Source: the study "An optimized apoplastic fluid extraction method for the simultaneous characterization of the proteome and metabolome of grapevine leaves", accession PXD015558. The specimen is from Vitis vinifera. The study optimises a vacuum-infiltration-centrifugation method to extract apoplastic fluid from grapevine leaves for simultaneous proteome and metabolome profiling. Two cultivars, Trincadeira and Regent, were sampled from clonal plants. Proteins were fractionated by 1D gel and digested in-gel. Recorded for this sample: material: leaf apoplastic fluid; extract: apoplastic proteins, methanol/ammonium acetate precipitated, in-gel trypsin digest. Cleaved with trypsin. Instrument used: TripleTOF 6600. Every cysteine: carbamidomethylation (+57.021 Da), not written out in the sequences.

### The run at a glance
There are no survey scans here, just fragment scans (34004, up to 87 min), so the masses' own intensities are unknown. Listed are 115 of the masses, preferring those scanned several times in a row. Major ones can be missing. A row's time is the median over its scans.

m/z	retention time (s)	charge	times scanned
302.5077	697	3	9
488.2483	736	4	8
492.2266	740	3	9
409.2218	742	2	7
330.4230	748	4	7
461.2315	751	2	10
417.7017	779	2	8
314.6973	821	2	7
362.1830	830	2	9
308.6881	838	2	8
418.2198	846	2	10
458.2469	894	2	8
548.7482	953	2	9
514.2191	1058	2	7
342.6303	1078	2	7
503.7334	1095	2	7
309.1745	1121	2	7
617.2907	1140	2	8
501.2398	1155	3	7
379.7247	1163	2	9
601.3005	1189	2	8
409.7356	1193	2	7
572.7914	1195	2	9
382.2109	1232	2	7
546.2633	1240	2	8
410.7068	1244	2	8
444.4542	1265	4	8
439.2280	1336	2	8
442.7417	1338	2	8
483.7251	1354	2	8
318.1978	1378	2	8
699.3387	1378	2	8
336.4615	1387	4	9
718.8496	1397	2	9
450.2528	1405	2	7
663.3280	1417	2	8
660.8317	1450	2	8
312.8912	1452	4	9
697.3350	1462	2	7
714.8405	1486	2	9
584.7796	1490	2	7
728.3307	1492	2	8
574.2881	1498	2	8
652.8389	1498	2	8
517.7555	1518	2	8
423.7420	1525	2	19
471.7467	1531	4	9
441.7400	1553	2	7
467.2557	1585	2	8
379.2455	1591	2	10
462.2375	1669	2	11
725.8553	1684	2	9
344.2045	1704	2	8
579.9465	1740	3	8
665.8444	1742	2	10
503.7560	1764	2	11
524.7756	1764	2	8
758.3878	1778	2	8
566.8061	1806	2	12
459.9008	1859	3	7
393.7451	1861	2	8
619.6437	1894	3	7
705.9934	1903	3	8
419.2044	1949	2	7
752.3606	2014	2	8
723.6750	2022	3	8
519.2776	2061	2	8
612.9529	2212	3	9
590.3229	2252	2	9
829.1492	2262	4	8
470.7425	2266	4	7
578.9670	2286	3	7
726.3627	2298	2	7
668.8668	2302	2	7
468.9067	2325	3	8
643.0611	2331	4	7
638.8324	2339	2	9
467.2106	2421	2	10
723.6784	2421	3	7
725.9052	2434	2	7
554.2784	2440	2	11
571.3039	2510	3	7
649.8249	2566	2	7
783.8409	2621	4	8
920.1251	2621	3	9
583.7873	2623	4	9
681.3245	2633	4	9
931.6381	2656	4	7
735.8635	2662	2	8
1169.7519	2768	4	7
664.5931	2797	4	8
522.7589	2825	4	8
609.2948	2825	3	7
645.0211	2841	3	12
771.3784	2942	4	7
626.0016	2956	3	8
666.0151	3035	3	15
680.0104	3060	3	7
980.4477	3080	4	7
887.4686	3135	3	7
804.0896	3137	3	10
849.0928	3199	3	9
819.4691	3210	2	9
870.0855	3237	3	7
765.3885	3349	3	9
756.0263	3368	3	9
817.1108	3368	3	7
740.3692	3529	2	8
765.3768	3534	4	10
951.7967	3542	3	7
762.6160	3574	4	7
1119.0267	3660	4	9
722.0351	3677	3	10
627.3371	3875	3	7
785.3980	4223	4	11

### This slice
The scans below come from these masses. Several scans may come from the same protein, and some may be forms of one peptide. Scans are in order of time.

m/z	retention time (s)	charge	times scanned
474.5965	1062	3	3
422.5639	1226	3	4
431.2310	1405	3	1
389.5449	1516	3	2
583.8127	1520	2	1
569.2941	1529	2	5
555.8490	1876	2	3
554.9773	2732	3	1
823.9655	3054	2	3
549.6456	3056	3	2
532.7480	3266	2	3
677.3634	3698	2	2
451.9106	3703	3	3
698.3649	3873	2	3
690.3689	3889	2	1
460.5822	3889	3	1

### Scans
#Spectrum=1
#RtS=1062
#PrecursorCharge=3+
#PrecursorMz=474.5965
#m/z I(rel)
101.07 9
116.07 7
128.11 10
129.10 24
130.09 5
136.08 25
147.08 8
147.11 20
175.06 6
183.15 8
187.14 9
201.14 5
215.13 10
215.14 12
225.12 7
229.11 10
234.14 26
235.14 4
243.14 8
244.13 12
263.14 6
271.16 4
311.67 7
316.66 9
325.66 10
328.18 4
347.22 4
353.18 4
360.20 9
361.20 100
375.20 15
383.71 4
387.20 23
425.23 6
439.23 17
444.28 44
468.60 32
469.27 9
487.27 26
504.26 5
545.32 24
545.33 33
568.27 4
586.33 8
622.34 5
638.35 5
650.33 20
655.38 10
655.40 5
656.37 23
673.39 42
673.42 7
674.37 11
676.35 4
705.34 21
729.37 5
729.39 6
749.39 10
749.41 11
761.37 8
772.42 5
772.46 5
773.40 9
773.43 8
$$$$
Candidate sequences:
1. RKSDYVQTPISK (99%)
Assigned peaks:
y4 444.28
y6 673.39
y5 545.33
parent-H2O(3+) 468.60
b4 487.27
y2 234.14
imm Y 136.08
y1-H2O 129.10
y6-NH3 656.37
y1 147.11
b5 650.33
b7(2+) 439.23
b6(2+) 375.20
b4(2+) 244.13
y6-H2O 655.38
b5(2+) 325.66
b6 749.39
imm Q 101.07
b5-H2O(2+) 316.66
YV internal 263.14
y1-NH3 130.09
a5 622.34
y7 772.46
b11(2+) 638.35
YV-CO internal 235.14

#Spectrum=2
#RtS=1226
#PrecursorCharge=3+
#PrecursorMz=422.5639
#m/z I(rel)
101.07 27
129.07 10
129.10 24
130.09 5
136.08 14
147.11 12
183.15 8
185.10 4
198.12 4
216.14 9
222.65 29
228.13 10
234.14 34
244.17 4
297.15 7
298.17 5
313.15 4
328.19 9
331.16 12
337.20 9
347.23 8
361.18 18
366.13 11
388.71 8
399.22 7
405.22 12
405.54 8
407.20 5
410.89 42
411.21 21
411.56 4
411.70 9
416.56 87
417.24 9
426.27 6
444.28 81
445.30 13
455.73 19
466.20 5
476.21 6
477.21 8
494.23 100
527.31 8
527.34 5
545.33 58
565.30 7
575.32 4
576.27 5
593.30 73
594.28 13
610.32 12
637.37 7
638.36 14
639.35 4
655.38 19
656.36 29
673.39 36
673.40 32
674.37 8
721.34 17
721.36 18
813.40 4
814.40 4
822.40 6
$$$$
Relative to scan 1, the neutral mass is about 156.10 Da lighter. Recurring here: that scan's y1, y2, y4, y5 and y6. Shifted by that mass, divided by the ion's charge: that scan's b4 to 331.16 (b3 here), b5 to 494.23 (b4 here), b6 to 593.30 (b5 here), b6(2+) to 297.15 (b5(2+) here), b7(2+) to 361.18 (b6(2+) here).
Candidate sequences:
1. KSDYVQTPISK (99%)
Assigned peaks:
b4 494.23
parent-H2O(3+) 416.56
y4 444.28
b5 593.30
y5 545.33
y6 673.39
y2 234.14
y6-NH3 656.36
y4(2+) 222.65
imm Q 101.07
y1-H2O 129.10
y6-H2O 655.38
b6(2+) 361.18
b6 721.36
imm Y 136.08
b3 331.16
y1 147.11
SDY internal 366.13
VQ internal 228.13
y6-H2O(2+) 328.19
y6(2+) 337.20
b7(2+) 411.70
b2 216.14
y3 347.23
a5 565.30
b5(2+) 297.15
TPIS internal 399.22
b4-H2O 476.21
b7 822.40
y4-H2O 426.27
PIS internal 298.17
y1-NH3 130.09
b5-NH3 576.27
b3-H2O 313.15

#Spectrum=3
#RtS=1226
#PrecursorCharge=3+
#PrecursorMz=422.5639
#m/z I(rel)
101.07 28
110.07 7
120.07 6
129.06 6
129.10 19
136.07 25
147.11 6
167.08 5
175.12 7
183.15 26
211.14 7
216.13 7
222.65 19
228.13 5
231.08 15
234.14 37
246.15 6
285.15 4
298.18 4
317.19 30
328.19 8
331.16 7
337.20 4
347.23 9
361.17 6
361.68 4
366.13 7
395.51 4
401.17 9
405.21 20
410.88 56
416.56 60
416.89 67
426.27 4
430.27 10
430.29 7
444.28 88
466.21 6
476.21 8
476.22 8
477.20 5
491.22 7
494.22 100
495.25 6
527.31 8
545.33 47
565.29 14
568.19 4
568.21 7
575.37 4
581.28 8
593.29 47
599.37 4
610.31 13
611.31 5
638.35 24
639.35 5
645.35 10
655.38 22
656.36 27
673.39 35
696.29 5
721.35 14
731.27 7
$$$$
The same precursor as scan 2 and at about the same time. Recurring here: that scan's y1, y2, y3, y4, y4(2+), y5, y6 and y6(2+).
Candidate sequences:
1. KSDYVQTPISK (99%)
Assigned peaks:
b4 494.22
y4 444.28
parent-NH3(3+) 416.89
parent-H2O(3+) 416.56
b5 593.29
y5 545.33
y2 234.14
y6 673.39
imm Q 101.07
y6-NH3 656.36
PI-CO internal 183.15
imm Y 136.07
y6-H2O 655.38
y4(2+) 222.65
y1-H2O 129.10
a5 565.29
b6 721.35
y3 347.23
y5-H2O 527.31
y6-H2O(2+) 328.19
b4-H2O 476.22
b2 216.13
b3 331.16
PI internal 211.14
SDY internal 366.13
y1 147.11
b6(2+) 361.17
b4-NH3 477.20
VQ internal 228.13
y6(2+) 337.20
y4-H2O 426.27

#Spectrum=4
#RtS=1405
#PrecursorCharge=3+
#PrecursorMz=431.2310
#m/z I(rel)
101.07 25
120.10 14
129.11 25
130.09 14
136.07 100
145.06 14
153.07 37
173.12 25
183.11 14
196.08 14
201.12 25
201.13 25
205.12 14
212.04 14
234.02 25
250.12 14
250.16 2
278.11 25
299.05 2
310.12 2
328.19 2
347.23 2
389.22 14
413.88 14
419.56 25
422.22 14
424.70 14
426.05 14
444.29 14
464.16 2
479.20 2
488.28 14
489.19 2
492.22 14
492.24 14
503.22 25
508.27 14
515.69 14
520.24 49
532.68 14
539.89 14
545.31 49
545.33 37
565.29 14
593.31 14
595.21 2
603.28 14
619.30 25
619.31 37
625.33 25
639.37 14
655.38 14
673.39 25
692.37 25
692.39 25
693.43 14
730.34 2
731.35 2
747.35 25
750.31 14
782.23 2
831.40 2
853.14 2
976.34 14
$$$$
Candidate sequences:
1. [Delta:H(2)C(2)]-KSDYVQTPISK (35%)
Assigned peaks:
imm Y 136.07
b4 520.24
y5 545.33
b5 619.31
imm Q 101.07
b4-NH3 503.22
y6 673.39
b6 747.35
y1-NH3 130.09
b7(2+) 424.70
y4 444.29
a4 492.24
y6-H2O 655.38
y6-H2O(2+) 328.19
y3 347.23
b6-NH3 730.34
b7-NH3 831.40

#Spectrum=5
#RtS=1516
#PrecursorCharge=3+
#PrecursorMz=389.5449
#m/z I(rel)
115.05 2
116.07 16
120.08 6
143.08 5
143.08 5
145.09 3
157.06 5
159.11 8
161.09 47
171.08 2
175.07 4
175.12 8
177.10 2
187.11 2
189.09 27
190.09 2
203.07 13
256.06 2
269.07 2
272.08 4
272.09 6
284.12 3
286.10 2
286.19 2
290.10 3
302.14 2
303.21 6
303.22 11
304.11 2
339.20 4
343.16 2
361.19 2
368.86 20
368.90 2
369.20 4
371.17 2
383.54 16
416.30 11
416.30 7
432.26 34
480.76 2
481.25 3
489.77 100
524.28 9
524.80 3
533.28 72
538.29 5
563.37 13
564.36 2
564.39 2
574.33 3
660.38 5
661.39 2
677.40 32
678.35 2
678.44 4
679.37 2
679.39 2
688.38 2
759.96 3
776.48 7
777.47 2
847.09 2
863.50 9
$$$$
Candidate sequences:
1. TSDSVNFLKR (99%)
Assigned peaks:
y8(2+) 489.77
y9(2+) 533.28
a2 161.09
y7(2+) 432.26
y5 677.40
b2 189.09
parent-H2O(3+) 383.54
SD internal 203.07
y4 563.37
y3 416.30
y2 303.22
y7 863.50
y9-H2O(2+) 524.28
y1 175.12
SV-CO internal 159.11
y6 776.48
imm F 120.08
y5-NH3 660.38
y5(2+) 339.20
SDS-H2O internal 272.08
DSV-H2O internal 284.12
SDS internal 290.10
y8-NH3(2+) 481.25
b3-H2O 286.10
b2-H2O 171.08
SV internal 187.11
b3 304.11
b2+i 190.09
y2-NH3 286.19
DSV internal 302.14
VNF internal 361.19
y8-H2O(2+) 480.76
y6+i 777.47

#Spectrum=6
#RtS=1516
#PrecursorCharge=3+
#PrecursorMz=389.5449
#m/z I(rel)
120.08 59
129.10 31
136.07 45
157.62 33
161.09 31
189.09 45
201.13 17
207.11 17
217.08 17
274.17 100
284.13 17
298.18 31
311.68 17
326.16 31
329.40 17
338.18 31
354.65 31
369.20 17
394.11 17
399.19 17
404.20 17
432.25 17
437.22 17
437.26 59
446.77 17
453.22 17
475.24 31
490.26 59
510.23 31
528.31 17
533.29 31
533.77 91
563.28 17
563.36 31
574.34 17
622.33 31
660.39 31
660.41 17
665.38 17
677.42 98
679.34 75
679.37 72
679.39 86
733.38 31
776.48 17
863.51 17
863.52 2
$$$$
Same precursor as scan 5 and at about the same time. Recurring here: scan 5's b2, y4, y5, y6, y7, y7(2+) and y9(2+).
Candidate sequences:
1. TSDSVNFLKR (99%)
Assigned peaks:
y5 677.42
imm F 120.08
b2 189.09
a2 161.09
y9(2+) 533.29
y4 563.36
y5-NH3 660.39
y7(2+) 432.25
y6 776.48
y7 863.51

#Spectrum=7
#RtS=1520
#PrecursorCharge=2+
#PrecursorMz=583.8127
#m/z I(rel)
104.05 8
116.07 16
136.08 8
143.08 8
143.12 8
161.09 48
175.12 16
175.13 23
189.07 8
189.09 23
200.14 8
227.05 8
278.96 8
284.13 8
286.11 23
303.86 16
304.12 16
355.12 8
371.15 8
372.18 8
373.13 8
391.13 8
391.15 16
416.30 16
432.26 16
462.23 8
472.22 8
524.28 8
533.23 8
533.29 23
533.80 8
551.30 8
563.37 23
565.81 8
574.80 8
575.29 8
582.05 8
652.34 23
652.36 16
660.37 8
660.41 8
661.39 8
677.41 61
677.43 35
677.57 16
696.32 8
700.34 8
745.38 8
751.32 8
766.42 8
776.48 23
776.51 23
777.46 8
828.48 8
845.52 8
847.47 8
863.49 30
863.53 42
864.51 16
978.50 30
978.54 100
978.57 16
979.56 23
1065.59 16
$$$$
Same neutral mass as scan 5, at another charge and at about the same time. Recurring here: scan 5's y1, y3, y4, y5, y6, y7, y7(2+) and y9(2+).
Candidate sequences:
1. TSDSVNFLKR (99%)
Assigned peaks:
y8 978.54
y5 677.41
a2 161.09
y7 863.49
b2 189.09
b3-H2O 286.11
y9(2+) 533.29
y4 563.37
y6 776.48
y1 175.12
b3 304.12
b4 391.15
y3 416.30
y7(2+) 432.26
y9 1065.59
b4-H2O 373.13
b5-H2O 472.22
y9-H2O(2+) 524.28
parent-H2O(2+) 574.80
parent-NH3(2+) 575.29
y5-NH3 660.37
b7 751.32
y7-H2O 845.52

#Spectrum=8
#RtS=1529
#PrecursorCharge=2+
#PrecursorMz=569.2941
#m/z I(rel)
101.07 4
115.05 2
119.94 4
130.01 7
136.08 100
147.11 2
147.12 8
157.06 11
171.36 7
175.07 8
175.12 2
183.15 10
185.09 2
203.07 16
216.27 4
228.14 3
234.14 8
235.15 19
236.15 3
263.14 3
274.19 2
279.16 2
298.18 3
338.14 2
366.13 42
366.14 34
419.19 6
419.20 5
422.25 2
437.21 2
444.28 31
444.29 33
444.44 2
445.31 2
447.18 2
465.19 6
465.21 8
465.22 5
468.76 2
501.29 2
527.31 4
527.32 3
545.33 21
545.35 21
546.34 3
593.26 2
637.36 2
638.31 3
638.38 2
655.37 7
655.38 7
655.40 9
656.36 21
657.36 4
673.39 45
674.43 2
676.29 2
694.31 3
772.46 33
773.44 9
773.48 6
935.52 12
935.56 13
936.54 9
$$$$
Relative to scan 2, the neutral mass is about 128.10 Da lighter. Recurring here: scan 2's y2, y4, y5 and y6. Moved by the same mass: that scan's b3 to 203.07 (b2 here), b4 to 366.13 (b3 here), b5 to 465.21 (b4 here), b6 to 593.26 (b5 here), b7 to 694.31 (b6 here).
Candidate sequences:
1. SDYVQTPISK (99%)
Assigned peaks:
imm Y 136.08
y6 673.39
b3 366.13
y7 772.46
y4 444.29
y6-NH3 656.36
y5 545.33
YV-CO internal 235.15
b2 203.07
y8 935.52
a2 175.07
b4 465.21
y2 234.14
y6-H2O 655.37
imm Q 101.07
y6-NH3+i 657.36
VQ internal 228.14
YV-CO internal+i 236.15
YV internal 263.14
PIS internal 298.18
y5-H2O 527.32
y5+i 546.34
b6 694.31
y1 147.11
a3 338.14
b4-H2O 447.18
b5 593.26
b6-H2O 676.29

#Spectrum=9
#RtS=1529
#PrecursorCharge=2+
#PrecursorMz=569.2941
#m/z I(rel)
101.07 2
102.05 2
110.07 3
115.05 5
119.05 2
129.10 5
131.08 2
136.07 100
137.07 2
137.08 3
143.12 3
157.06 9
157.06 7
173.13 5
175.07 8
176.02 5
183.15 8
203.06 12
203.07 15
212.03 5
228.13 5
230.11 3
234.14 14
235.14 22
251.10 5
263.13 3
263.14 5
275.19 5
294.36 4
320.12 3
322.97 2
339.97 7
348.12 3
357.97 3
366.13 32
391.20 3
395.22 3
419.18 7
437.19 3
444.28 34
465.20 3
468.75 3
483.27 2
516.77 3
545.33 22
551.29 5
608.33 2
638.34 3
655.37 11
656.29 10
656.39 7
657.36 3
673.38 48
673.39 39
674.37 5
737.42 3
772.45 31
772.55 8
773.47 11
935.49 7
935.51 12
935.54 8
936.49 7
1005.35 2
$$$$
The same precursor as scan 8 and at about the same time. Recurring here: scan 8's b3, b4, y2, y4, y5, y6, y7 and y8.
Candidate sequences:
1. SDYVQTPISK (99%)
Assigned peaks:
imm Y 136.07
y6 673.39
y4 444.28
b3 366.13
y7 772.45
y5 545.33
YV-CO internal 235.14
y2 234.14
b2 203.06
y8 935.51
y6-H2O 655.37
y7+i 773.47
a2 175.07
y1-H2O 129.10
VQ internal 228.13
imm Y+i 137.08
QT internal 230.11
YV internal 263.13
b3-H2O 348.12
YVQ internal 391.20
a4 437.19
b4 465.20
y9-H2O(2+) 516.77
imm Q 101.07

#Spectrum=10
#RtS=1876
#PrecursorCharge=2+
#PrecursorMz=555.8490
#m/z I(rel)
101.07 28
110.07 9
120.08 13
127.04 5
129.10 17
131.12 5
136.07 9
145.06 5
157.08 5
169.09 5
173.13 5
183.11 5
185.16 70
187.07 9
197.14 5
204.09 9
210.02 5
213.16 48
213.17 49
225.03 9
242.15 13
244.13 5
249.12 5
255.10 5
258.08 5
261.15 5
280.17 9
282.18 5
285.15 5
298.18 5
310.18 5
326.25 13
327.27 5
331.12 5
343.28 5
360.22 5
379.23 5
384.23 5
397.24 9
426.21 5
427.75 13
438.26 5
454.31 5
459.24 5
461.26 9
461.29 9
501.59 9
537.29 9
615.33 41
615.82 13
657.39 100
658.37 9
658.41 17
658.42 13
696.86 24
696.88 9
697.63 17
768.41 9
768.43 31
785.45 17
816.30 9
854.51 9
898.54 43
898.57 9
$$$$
Candidate sequences:
1. VLLQPVTVNK (99%)
Assigned peaks:
y6 657.39
a2 185.16
b2 213.16
y8 898.54
y7-NH3 768.43
imm Q 101.07
y1-H2O 129.10
y7 785.45
LQ internal 242.15
b3 326.25
PVTV internal 397.24
y4 461.29
y2-NH3 244.13
y2 261.15
PVT internal 298.18
y3 360.22
y7-H2O(2+) 384.23
b4 454.31

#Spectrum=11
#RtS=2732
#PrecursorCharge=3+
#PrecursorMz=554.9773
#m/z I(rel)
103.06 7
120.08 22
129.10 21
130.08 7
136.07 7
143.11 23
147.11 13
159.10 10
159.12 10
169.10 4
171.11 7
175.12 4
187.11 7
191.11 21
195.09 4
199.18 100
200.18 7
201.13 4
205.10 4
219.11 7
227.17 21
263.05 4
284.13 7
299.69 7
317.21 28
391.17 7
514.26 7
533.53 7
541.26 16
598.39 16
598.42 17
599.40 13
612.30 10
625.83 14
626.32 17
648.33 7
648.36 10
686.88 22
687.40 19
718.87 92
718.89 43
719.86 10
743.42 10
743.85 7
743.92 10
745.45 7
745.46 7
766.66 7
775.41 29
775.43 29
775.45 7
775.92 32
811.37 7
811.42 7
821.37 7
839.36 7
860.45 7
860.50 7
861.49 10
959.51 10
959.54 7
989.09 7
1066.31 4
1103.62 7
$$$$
Candidate sequences:
1. LLSVM[Oxidation]DKDFPALGLK (99%)
Assigned peaks:
a2 199.18
y13(2+) 718.87
y14(2+)+i 775.92
y14(2+) 775.41
y3 317.21
y13-CH4SO(2+) 686.88
imm F 120.08
y1-H2O 129.10
b2 227.17
y6 598.39
y11(2+) 625.83
y6+i 599.40
y14-CH4SO(2+) 743.42
y14-CH4SO(2+)+i 743.92
y1-NH3 130.08
y6(2+) 299.69
y7 745.46
y8 860.50
y10 1103.62

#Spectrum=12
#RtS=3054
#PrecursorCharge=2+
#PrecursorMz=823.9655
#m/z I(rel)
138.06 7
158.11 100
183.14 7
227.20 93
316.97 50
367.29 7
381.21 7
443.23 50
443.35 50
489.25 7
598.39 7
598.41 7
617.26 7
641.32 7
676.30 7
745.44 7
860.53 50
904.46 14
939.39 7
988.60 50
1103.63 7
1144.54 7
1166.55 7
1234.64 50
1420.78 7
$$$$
Candidate sequences:
1. LLSVMDKDFPALGLK (90%)
Assigned peaks:
b8-NH3(2+) 443.23
y9 988.60
y11 1234.64
y6 598.39
b6-H2O 641.32
y7 745.44
y10 1103.63
y13 1420.78

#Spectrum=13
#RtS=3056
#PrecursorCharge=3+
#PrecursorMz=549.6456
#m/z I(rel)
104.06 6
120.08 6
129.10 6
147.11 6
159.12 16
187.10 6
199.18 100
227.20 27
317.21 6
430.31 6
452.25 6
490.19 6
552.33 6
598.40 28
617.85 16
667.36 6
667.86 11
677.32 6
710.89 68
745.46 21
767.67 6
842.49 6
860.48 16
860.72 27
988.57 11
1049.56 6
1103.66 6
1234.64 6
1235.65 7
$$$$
Against scan 11, the neutral mass is about 16.00 Da lighter. Shared peaks include that scan's y3, y6, y7 and y8.
Candidate sequences:
1. LLSVMDKDFPALGLK (99%)
Assigned peaks:
a2 199.18
y13(2+) 710.89
y6 598.40
y7 745.46
y3(2+) 159.12
y8 860.48
y9 988.57
y11+i 1235.65
imm F 120.08
y1-H2O 129.10
y1 147.11
y3 317.21
y4 430.31
MDKD internal 490.19
y10(2+) 552.33
y12(2+) 667.36
y8-H2O 842.49
b9 1049.56
y11 1234.64

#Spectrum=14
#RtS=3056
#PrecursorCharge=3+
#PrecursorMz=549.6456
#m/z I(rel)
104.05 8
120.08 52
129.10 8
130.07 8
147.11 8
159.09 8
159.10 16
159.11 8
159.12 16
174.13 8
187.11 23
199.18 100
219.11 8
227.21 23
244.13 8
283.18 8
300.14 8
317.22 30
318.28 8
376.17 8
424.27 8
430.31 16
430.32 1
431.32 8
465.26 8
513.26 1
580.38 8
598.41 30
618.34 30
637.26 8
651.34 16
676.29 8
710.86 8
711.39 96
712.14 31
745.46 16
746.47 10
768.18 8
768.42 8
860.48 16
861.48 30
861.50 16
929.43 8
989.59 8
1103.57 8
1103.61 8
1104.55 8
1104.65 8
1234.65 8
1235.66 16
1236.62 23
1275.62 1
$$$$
The same precursor as scan 13 and at about the same time. Shared peaks include that scan's y1, y3(2+), y4, y6, y7, y8 and y11.
Candidate sequences:
1. LLSVMDKDFPALGLK (99%)
Assigned peaks:
a2 199.18
imm F 120.08
y3 317.22
y6 598.41
y4 430.31
y7 745.46
y8 860.48
y1-H2O 129.10
y1 147.11
y3(2+) 159.11
y13(2+) 710.86
y10 1103.61
y11 1234.65

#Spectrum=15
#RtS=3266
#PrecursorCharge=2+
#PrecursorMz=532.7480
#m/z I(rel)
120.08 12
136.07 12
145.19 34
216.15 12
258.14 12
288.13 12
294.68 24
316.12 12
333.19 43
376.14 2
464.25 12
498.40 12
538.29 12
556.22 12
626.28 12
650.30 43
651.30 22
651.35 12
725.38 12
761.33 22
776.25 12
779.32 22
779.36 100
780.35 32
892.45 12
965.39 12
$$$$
Candidate sequences:
1. DGLEWMWK (95%)
Assigned peaks:
y5 779.36
y2 333.19
y4 650.30
y4+i 651.30
y5-H2O 761.33
a3 258.14
y3 464.25
y6 892.45

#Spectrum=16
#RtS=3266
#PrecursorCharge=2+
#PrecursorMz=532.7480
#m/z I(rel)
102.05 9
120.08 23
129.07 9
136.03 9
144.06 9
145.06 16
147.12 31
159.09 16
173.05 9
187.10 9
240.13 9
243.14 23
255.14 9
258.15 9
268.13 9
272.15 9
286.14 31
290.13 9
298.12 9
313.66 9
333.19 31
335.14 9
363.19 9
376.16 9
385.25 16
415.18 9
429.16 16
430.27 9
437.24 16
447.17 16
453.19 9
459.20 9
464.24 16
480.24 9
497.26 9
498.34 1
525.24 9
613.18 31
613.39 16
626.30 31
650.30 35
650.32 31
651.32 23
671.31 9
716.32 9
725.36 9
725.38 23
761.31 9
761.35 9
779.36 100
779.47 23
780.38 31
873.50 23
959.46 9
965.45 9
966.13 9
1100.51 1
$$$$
The same precursor as scan 15 and at about the same time. Recurring here: scan 15's y2, y3, y4 and y5.
Candidate sequences:
1. DGLEWMWK (90%)
Assigned peaks:
y5 779.36
y4 650.30
y1 147.12
b3 286.14
y2 333.19
y4+i 651.32
a2 145.06
imm W 159.09
EWM-H2O internal 429.16
EWM internal 447.17
y3 464.24
b2 173.05
a3 258.15
b3-H2O 268.13
b4 415.18
y5-H2O 761.35

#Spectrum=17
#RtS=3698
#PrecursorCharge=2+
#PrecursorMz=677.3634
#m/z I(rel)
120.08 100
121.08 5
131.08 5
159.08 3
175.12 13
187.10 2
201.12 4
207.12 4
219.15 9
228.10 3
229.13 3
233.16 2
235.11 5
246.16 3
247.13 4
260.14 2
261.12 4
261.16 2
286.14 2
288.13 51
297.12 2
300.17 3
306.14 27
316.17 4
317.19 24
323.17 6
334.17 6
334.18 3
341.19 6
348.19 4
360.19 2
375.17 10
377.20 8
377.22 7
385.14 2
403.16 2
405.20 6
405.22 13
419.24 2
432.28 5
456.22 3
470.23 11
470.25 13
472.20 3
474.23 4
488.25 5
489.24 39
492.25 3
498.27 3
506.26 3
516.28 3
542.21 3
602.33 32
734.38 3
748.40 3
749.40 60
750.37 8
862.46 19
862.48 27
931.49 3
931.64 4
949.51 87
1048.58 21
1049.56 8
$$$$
Candidate sequences:
1. ASFVSLFLGDAAR (99%)
Assigned peaks:
imm F 120.08
y9 949.51
y7 749.40
b3-H2O 288.13
y5 489.24
y6 602.33
y8 862.48
b3 306.14
y3 317.19
y10 1048.58
y1 175.12
b4 405.22
a4 377.22
SFV internal 334.17
SF internal 235.11
imm F+i 121.08
a2 131.08
SFV-H2O internal 316.17
SL internal 201.12
SLF internal 348.19
SF-CO internal 207.12
b5-H2O 474.23
y3-NH3 300.17
b5 492.25
y9-H2O 931.49
b2 159.08
y2-NH3 229.13
y2 246.16
y10-NH3(2+) 516.28
b7-H2O 734.38
VS internal 187.10
LF-CO internal 233.16
LF internal 261.16
LGD internal 286.14

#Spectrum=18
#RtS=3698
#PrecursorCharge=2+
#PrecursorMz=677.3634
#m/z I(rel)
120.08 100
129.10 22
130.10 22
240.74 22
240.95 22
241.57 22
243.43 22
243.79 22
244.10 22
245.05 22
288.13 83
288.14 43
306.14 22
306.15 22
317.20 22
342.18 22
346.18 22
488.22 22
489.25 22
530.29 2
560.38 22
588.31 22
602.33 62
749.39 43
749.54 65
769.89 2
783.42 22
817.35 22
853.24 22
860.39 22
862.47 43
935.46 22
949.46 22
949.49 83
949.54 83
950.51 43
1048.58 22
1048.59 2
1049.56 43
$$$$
The same precursor as scan 17 and at about the same time. Recurring here: scan 17's b3, y3, y5, y6, y7, y8 and y10.
Candidate sequences:
1. ASFVSLFLGDAAR (99%)
Assigned peaks:
imm F 120.08
b3-H2O 288.13
y9 949.49
y6 602.33
y7 749.39
y8 862.47
b3 306.15
y3 317.20
y5 489.25
y10 1048.58

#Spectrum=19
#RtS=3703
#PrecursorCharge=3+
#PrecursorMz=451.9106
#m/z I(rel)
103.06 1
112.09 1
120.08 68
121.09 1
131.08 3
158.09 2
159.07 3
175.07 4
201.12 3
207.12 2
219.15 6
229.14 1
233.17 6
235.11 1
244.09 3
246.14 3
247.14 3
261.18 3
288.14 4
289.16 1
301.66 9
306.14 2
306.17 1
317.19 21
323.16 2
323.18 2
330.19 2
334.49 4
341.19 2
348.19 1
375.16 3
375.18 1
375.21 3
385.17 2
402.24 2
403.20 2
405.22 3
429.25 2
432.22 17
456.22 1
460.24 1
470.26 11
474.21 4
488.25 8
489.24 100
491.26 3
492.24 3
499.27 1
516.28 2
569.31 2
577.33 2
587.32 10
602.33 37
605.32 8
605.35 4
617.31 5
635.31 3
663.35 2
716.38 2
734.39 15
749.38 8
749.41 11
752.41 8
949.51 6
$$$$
The same neutral mass as scan 17, at another charge and at about the same time. The peaks in common include that scan's b3, b4, b5, y3, y5, y6, y7 and y9.
Candidate sequences:
1. ASFVSLFLGDAAR (99%)
Assigned peaks:
y5 489.24
imm F 120.08
y6 602.33
y3 317.19
y4 432.22
b7-H2O 734.39
b6-H2O 587.32
y6(2+) 301.66
b6 605.32
y7 749.38
b7 752.41
y9 949.51
FV-CO internal 219.15
b3-H2O 288.14
a2 131.08
FV internal 247.14
b4 405.22
SL internal 201.12
y7(2+) 375.21
b5 492.24
y1-NH3 158.09
b3 306.14
SLF-H2O internal 330.19
y10-NH3(2+) 516.28
a6 577.33
imm R-NH3 112.09
y2-NH3 229.14
SF internal 235.11
SLF internal 348.19

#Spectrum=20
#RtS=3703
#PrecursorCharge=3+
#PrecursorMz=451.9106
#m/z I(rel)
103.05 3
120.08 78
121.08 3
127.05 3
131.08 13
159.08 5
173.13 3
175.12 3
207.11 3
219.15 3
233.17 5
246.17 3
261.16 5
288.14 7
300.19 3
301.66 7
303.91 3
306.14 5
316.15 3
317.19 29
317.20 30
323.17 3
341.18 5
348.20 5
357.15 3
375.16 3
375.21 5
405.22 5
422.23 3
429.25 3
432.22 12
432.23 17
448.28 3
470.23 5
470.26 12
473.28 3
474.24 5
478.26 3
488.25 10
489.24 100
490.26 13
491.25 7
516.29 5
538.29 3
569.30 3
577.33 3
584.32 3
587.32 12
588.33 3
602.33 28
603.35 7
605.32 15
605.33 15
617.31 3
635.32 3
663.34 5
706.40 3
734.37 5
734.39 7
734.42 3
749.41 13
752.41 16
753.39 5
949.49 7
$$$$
Same precursor as scan 19 and at about the same time. The peaks in common include scan 19's b6, b7, y3, y4, y5, y6, y6(2+) and y7(2+).
Candidate sequences:
1. ASFVSLFLGDAAR (99%)
Assigned peaks:
y5 489.24
imm F 120.08
y3 317.20
y6 602.33
b7 752.41
b6 605.33
a2 131.08
y7 749.41
y4 432.22
b6-H2O 587.32
b3-H2O 288.14
y6(2+) 301.66
b7-H2O 734.39
y9 949.49
b2 159.08
LF-CO internal 233.17
LF internal 261.16
b3 306.14
SLF internal 348.20
y7(2+) 375.21
b4 405.22
b5-H2O 474.24
y10-NH3(2+) 516.29
y1 175.12
y2 246.17
VSL internal 300.19
y6-H2O 584.32

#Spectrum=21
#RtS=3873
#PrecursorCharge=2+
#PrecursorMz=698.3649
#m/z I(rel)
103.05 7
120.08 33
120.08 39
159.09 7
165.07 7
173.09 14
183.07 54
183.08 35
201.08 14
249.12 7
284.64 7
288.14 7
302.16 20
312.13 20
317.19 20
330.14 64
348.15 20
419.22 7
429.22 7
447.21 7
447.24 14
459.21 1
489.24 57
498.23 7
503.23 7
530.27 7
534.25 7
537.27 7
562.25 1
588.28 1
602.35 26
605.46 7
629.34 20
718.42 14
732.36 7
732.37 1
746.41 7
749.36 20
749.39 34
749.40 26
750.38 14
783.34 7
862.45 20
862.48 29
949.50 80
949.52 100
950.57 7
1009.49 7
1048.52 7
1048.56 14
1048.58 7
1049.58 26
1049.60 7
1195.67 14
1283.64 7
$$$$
Compared with scan 17, the neutral mass is about 42.00 Da heavier. Recurring here: scan 17's y3, y5, y7, y8, y9 and y10. Shifted by that mass: that scan's b2 to 201.08, b3 to 348.15, b4 to 447.21, b5 to 534.25.
Candidate sequences:
1. [Acetyl]-ASFVSLFLGDAAR (85%)
Assigned peaks:
y9 949.52
b3-H2O 330.14
y5 489.24
imm F 120.08
b2-H2O 183.08
y7 749.39
y8 862.48
y3 317.19
b3 348.15
b6-H2O 629.34
a2 173.09
b2 201.08
y11 1195.67
b4-H2O 429.22
b4 447.21
b5 534.25
y10 1048.58
y7-NH3 732.37

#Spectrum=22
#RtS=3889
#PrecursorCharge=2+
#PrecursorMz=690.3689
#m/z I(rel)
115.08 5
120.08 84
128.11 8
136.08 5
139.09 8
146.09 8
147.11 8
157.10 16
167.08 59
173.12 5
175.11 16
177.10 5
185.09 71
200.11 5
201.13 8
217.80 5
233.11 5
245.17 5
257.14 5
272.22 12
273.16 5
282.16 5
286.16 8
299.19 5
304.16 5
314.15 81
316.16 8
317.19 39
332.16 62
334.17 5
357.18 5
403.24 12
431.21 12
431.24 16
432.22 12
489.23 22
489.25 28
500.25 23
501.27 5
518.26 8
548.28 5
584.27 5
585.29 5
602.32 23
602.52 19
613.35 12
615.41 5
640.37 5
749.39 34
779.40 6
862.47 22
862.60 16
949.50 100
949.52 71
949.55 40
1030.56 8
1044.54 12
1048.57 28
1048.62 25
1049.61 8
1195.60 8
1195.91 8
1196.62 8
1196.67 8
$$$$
Compared with scan 17, this peptide measures about 26.01 Da heavier. Recurring here: that scan's y1, y3, y5, y6, y7, y8, y9 and y10. Shifted by that mass: scan 17's b2 to 185.09, b3 to 332.16, b5 to 518.26.
Candidate sequences:
1. [Delta:H(2)C(2)]-ASFVSLFLGDAAR (90%)
Assigned peaks:
y9 949.50
imm F 120.08
b3-H2O 314.15
b2 185.09
b3 332.16
b2-H2O 167.08
y3 317.19
y7 749.39
y5 489.25
y10 1048.57
b5-H2O 500.25
y6 602.32
y8 862.47
a2 157.10
y1 175.11
a4 403.24
b4 431.21
y4 432.22
b6-H2O 613.35
b5 518.26
y10-H2O 1030.56
y11 1195.60
y11+i 1196.62
a3 304.16
LGDA internal 357.18
y6-NH3 585.29

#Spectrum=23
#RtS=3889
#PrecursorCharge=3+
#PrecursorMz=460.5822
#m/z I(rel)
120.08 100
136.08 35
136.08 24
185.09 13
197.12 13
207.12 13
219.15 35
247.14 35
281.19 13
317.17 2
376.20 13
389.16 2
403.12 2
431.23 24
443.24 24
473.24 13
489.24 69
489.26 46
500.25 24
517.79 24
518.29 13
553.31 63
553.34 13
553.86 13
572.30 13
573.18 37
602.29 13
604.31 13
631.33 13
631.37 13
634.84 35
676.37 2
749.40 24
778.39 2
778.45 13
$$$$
Candidate sequences:
1. [Delta:H(2)C(2)]-ASFVSLFLGDAAR (35%)
Assigned peaks:
imm F 120.08
y5 489.24
b4 431.23
b5-H2O 500.25
y7 749.40
b2 185.09
b6 631.33
b7 778.39

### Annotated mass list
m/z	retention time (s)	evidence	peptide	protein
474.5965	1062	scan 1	RKSDYVQTPISK	FAD-binding PCMH-type domain-containing protein (A0ABY9CR65)
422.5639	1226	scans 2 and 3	KSDYVQTPISK	FAD-binding PCMH-type domain-containing protein (A0ABY9CR65)
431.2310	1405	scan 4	[Delta:H(2)C(2)]-KSDYVQTPISK (only a guess)	FAD-binding PCMH-type domain-containing protein (A0ABY9CR65), if the peptide is right
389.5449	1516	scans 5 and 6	TSDSVNFLKR	FAD-binding PCMH-type domain-containing protein (A0ABY9CR65)
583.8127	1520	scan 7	TSDSVNFLKR	FAD-binding PCMH-type domain-containing protein (A0ABY9CR65)
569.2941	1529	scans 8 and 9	SDYVQTPISK	FAD-binding PCMH-type domain-containing protein (A0ABY9CR65)
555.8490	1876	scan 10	VLLQPVTVNK	FAD-binding PCMH-type domain-containing protein (A0ABY9CR65)
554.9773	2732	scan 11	LLSVM[Oxidation]DKDFPALGLK	FAD-binding PCMH-type domain-containing protein (A0ABY9CR65)
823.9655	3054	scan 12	LLSVMDKDFPALGLK	FAD-binding PCMH-type domain-containing protein (A0ABY9CR65)
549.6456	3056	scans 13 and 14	LLSVMDKDFPALGLK	FAD-binding PCMH-type domain-containing protein (A0ABY9CR65)
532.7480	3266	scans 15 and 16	DGLEWMWK	FAD-binding PCMH-type domain-containing protein (A0ABY9CR65)
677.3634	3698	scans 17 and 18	ASFVSLFLGDAAR	FAD-binding PCMH-type domain-containing protein (A0ABY9CR65)
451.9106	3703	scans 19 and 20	ASFVSLFLGDAAR	FAD-binding PCMH-type domain-containing protein (A0ABY9CR65)
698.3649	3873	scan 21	[Acetyl]-ASFVSLFLGDAAR	FAD-binding PCMH-type domain-containing protein (A0ABY9CR65)
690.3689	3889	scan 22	[Delta:H(2)C(2)]-ASFVSLFLGDAAR	FAD-binding PCMH-type domain-containing protein (A0ABY9CR65)
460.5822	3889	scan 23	[Delta:H(2)C(2)]-ASFVSLFLGDAAR (only a guess)	FAD-binding PCMH-type domain-containing protein (A0ABY9CR65), if the peptide is right

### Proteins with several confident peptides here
- Scans 1, 2, 3, 5, 6, 7, 8, 9, 10, 11, 12, 13, 14, 15, 16, 17, 18, 19, 20, 21 and 22: 8 peptides of FAD-binding PCMH-type domain-containing protein (VitviT2T_015637, A0ABY9CR65). These scans cover residues 325-334, 340-367 and 399-427 of its 563 residues. Scans 4 and 23 may belong here too.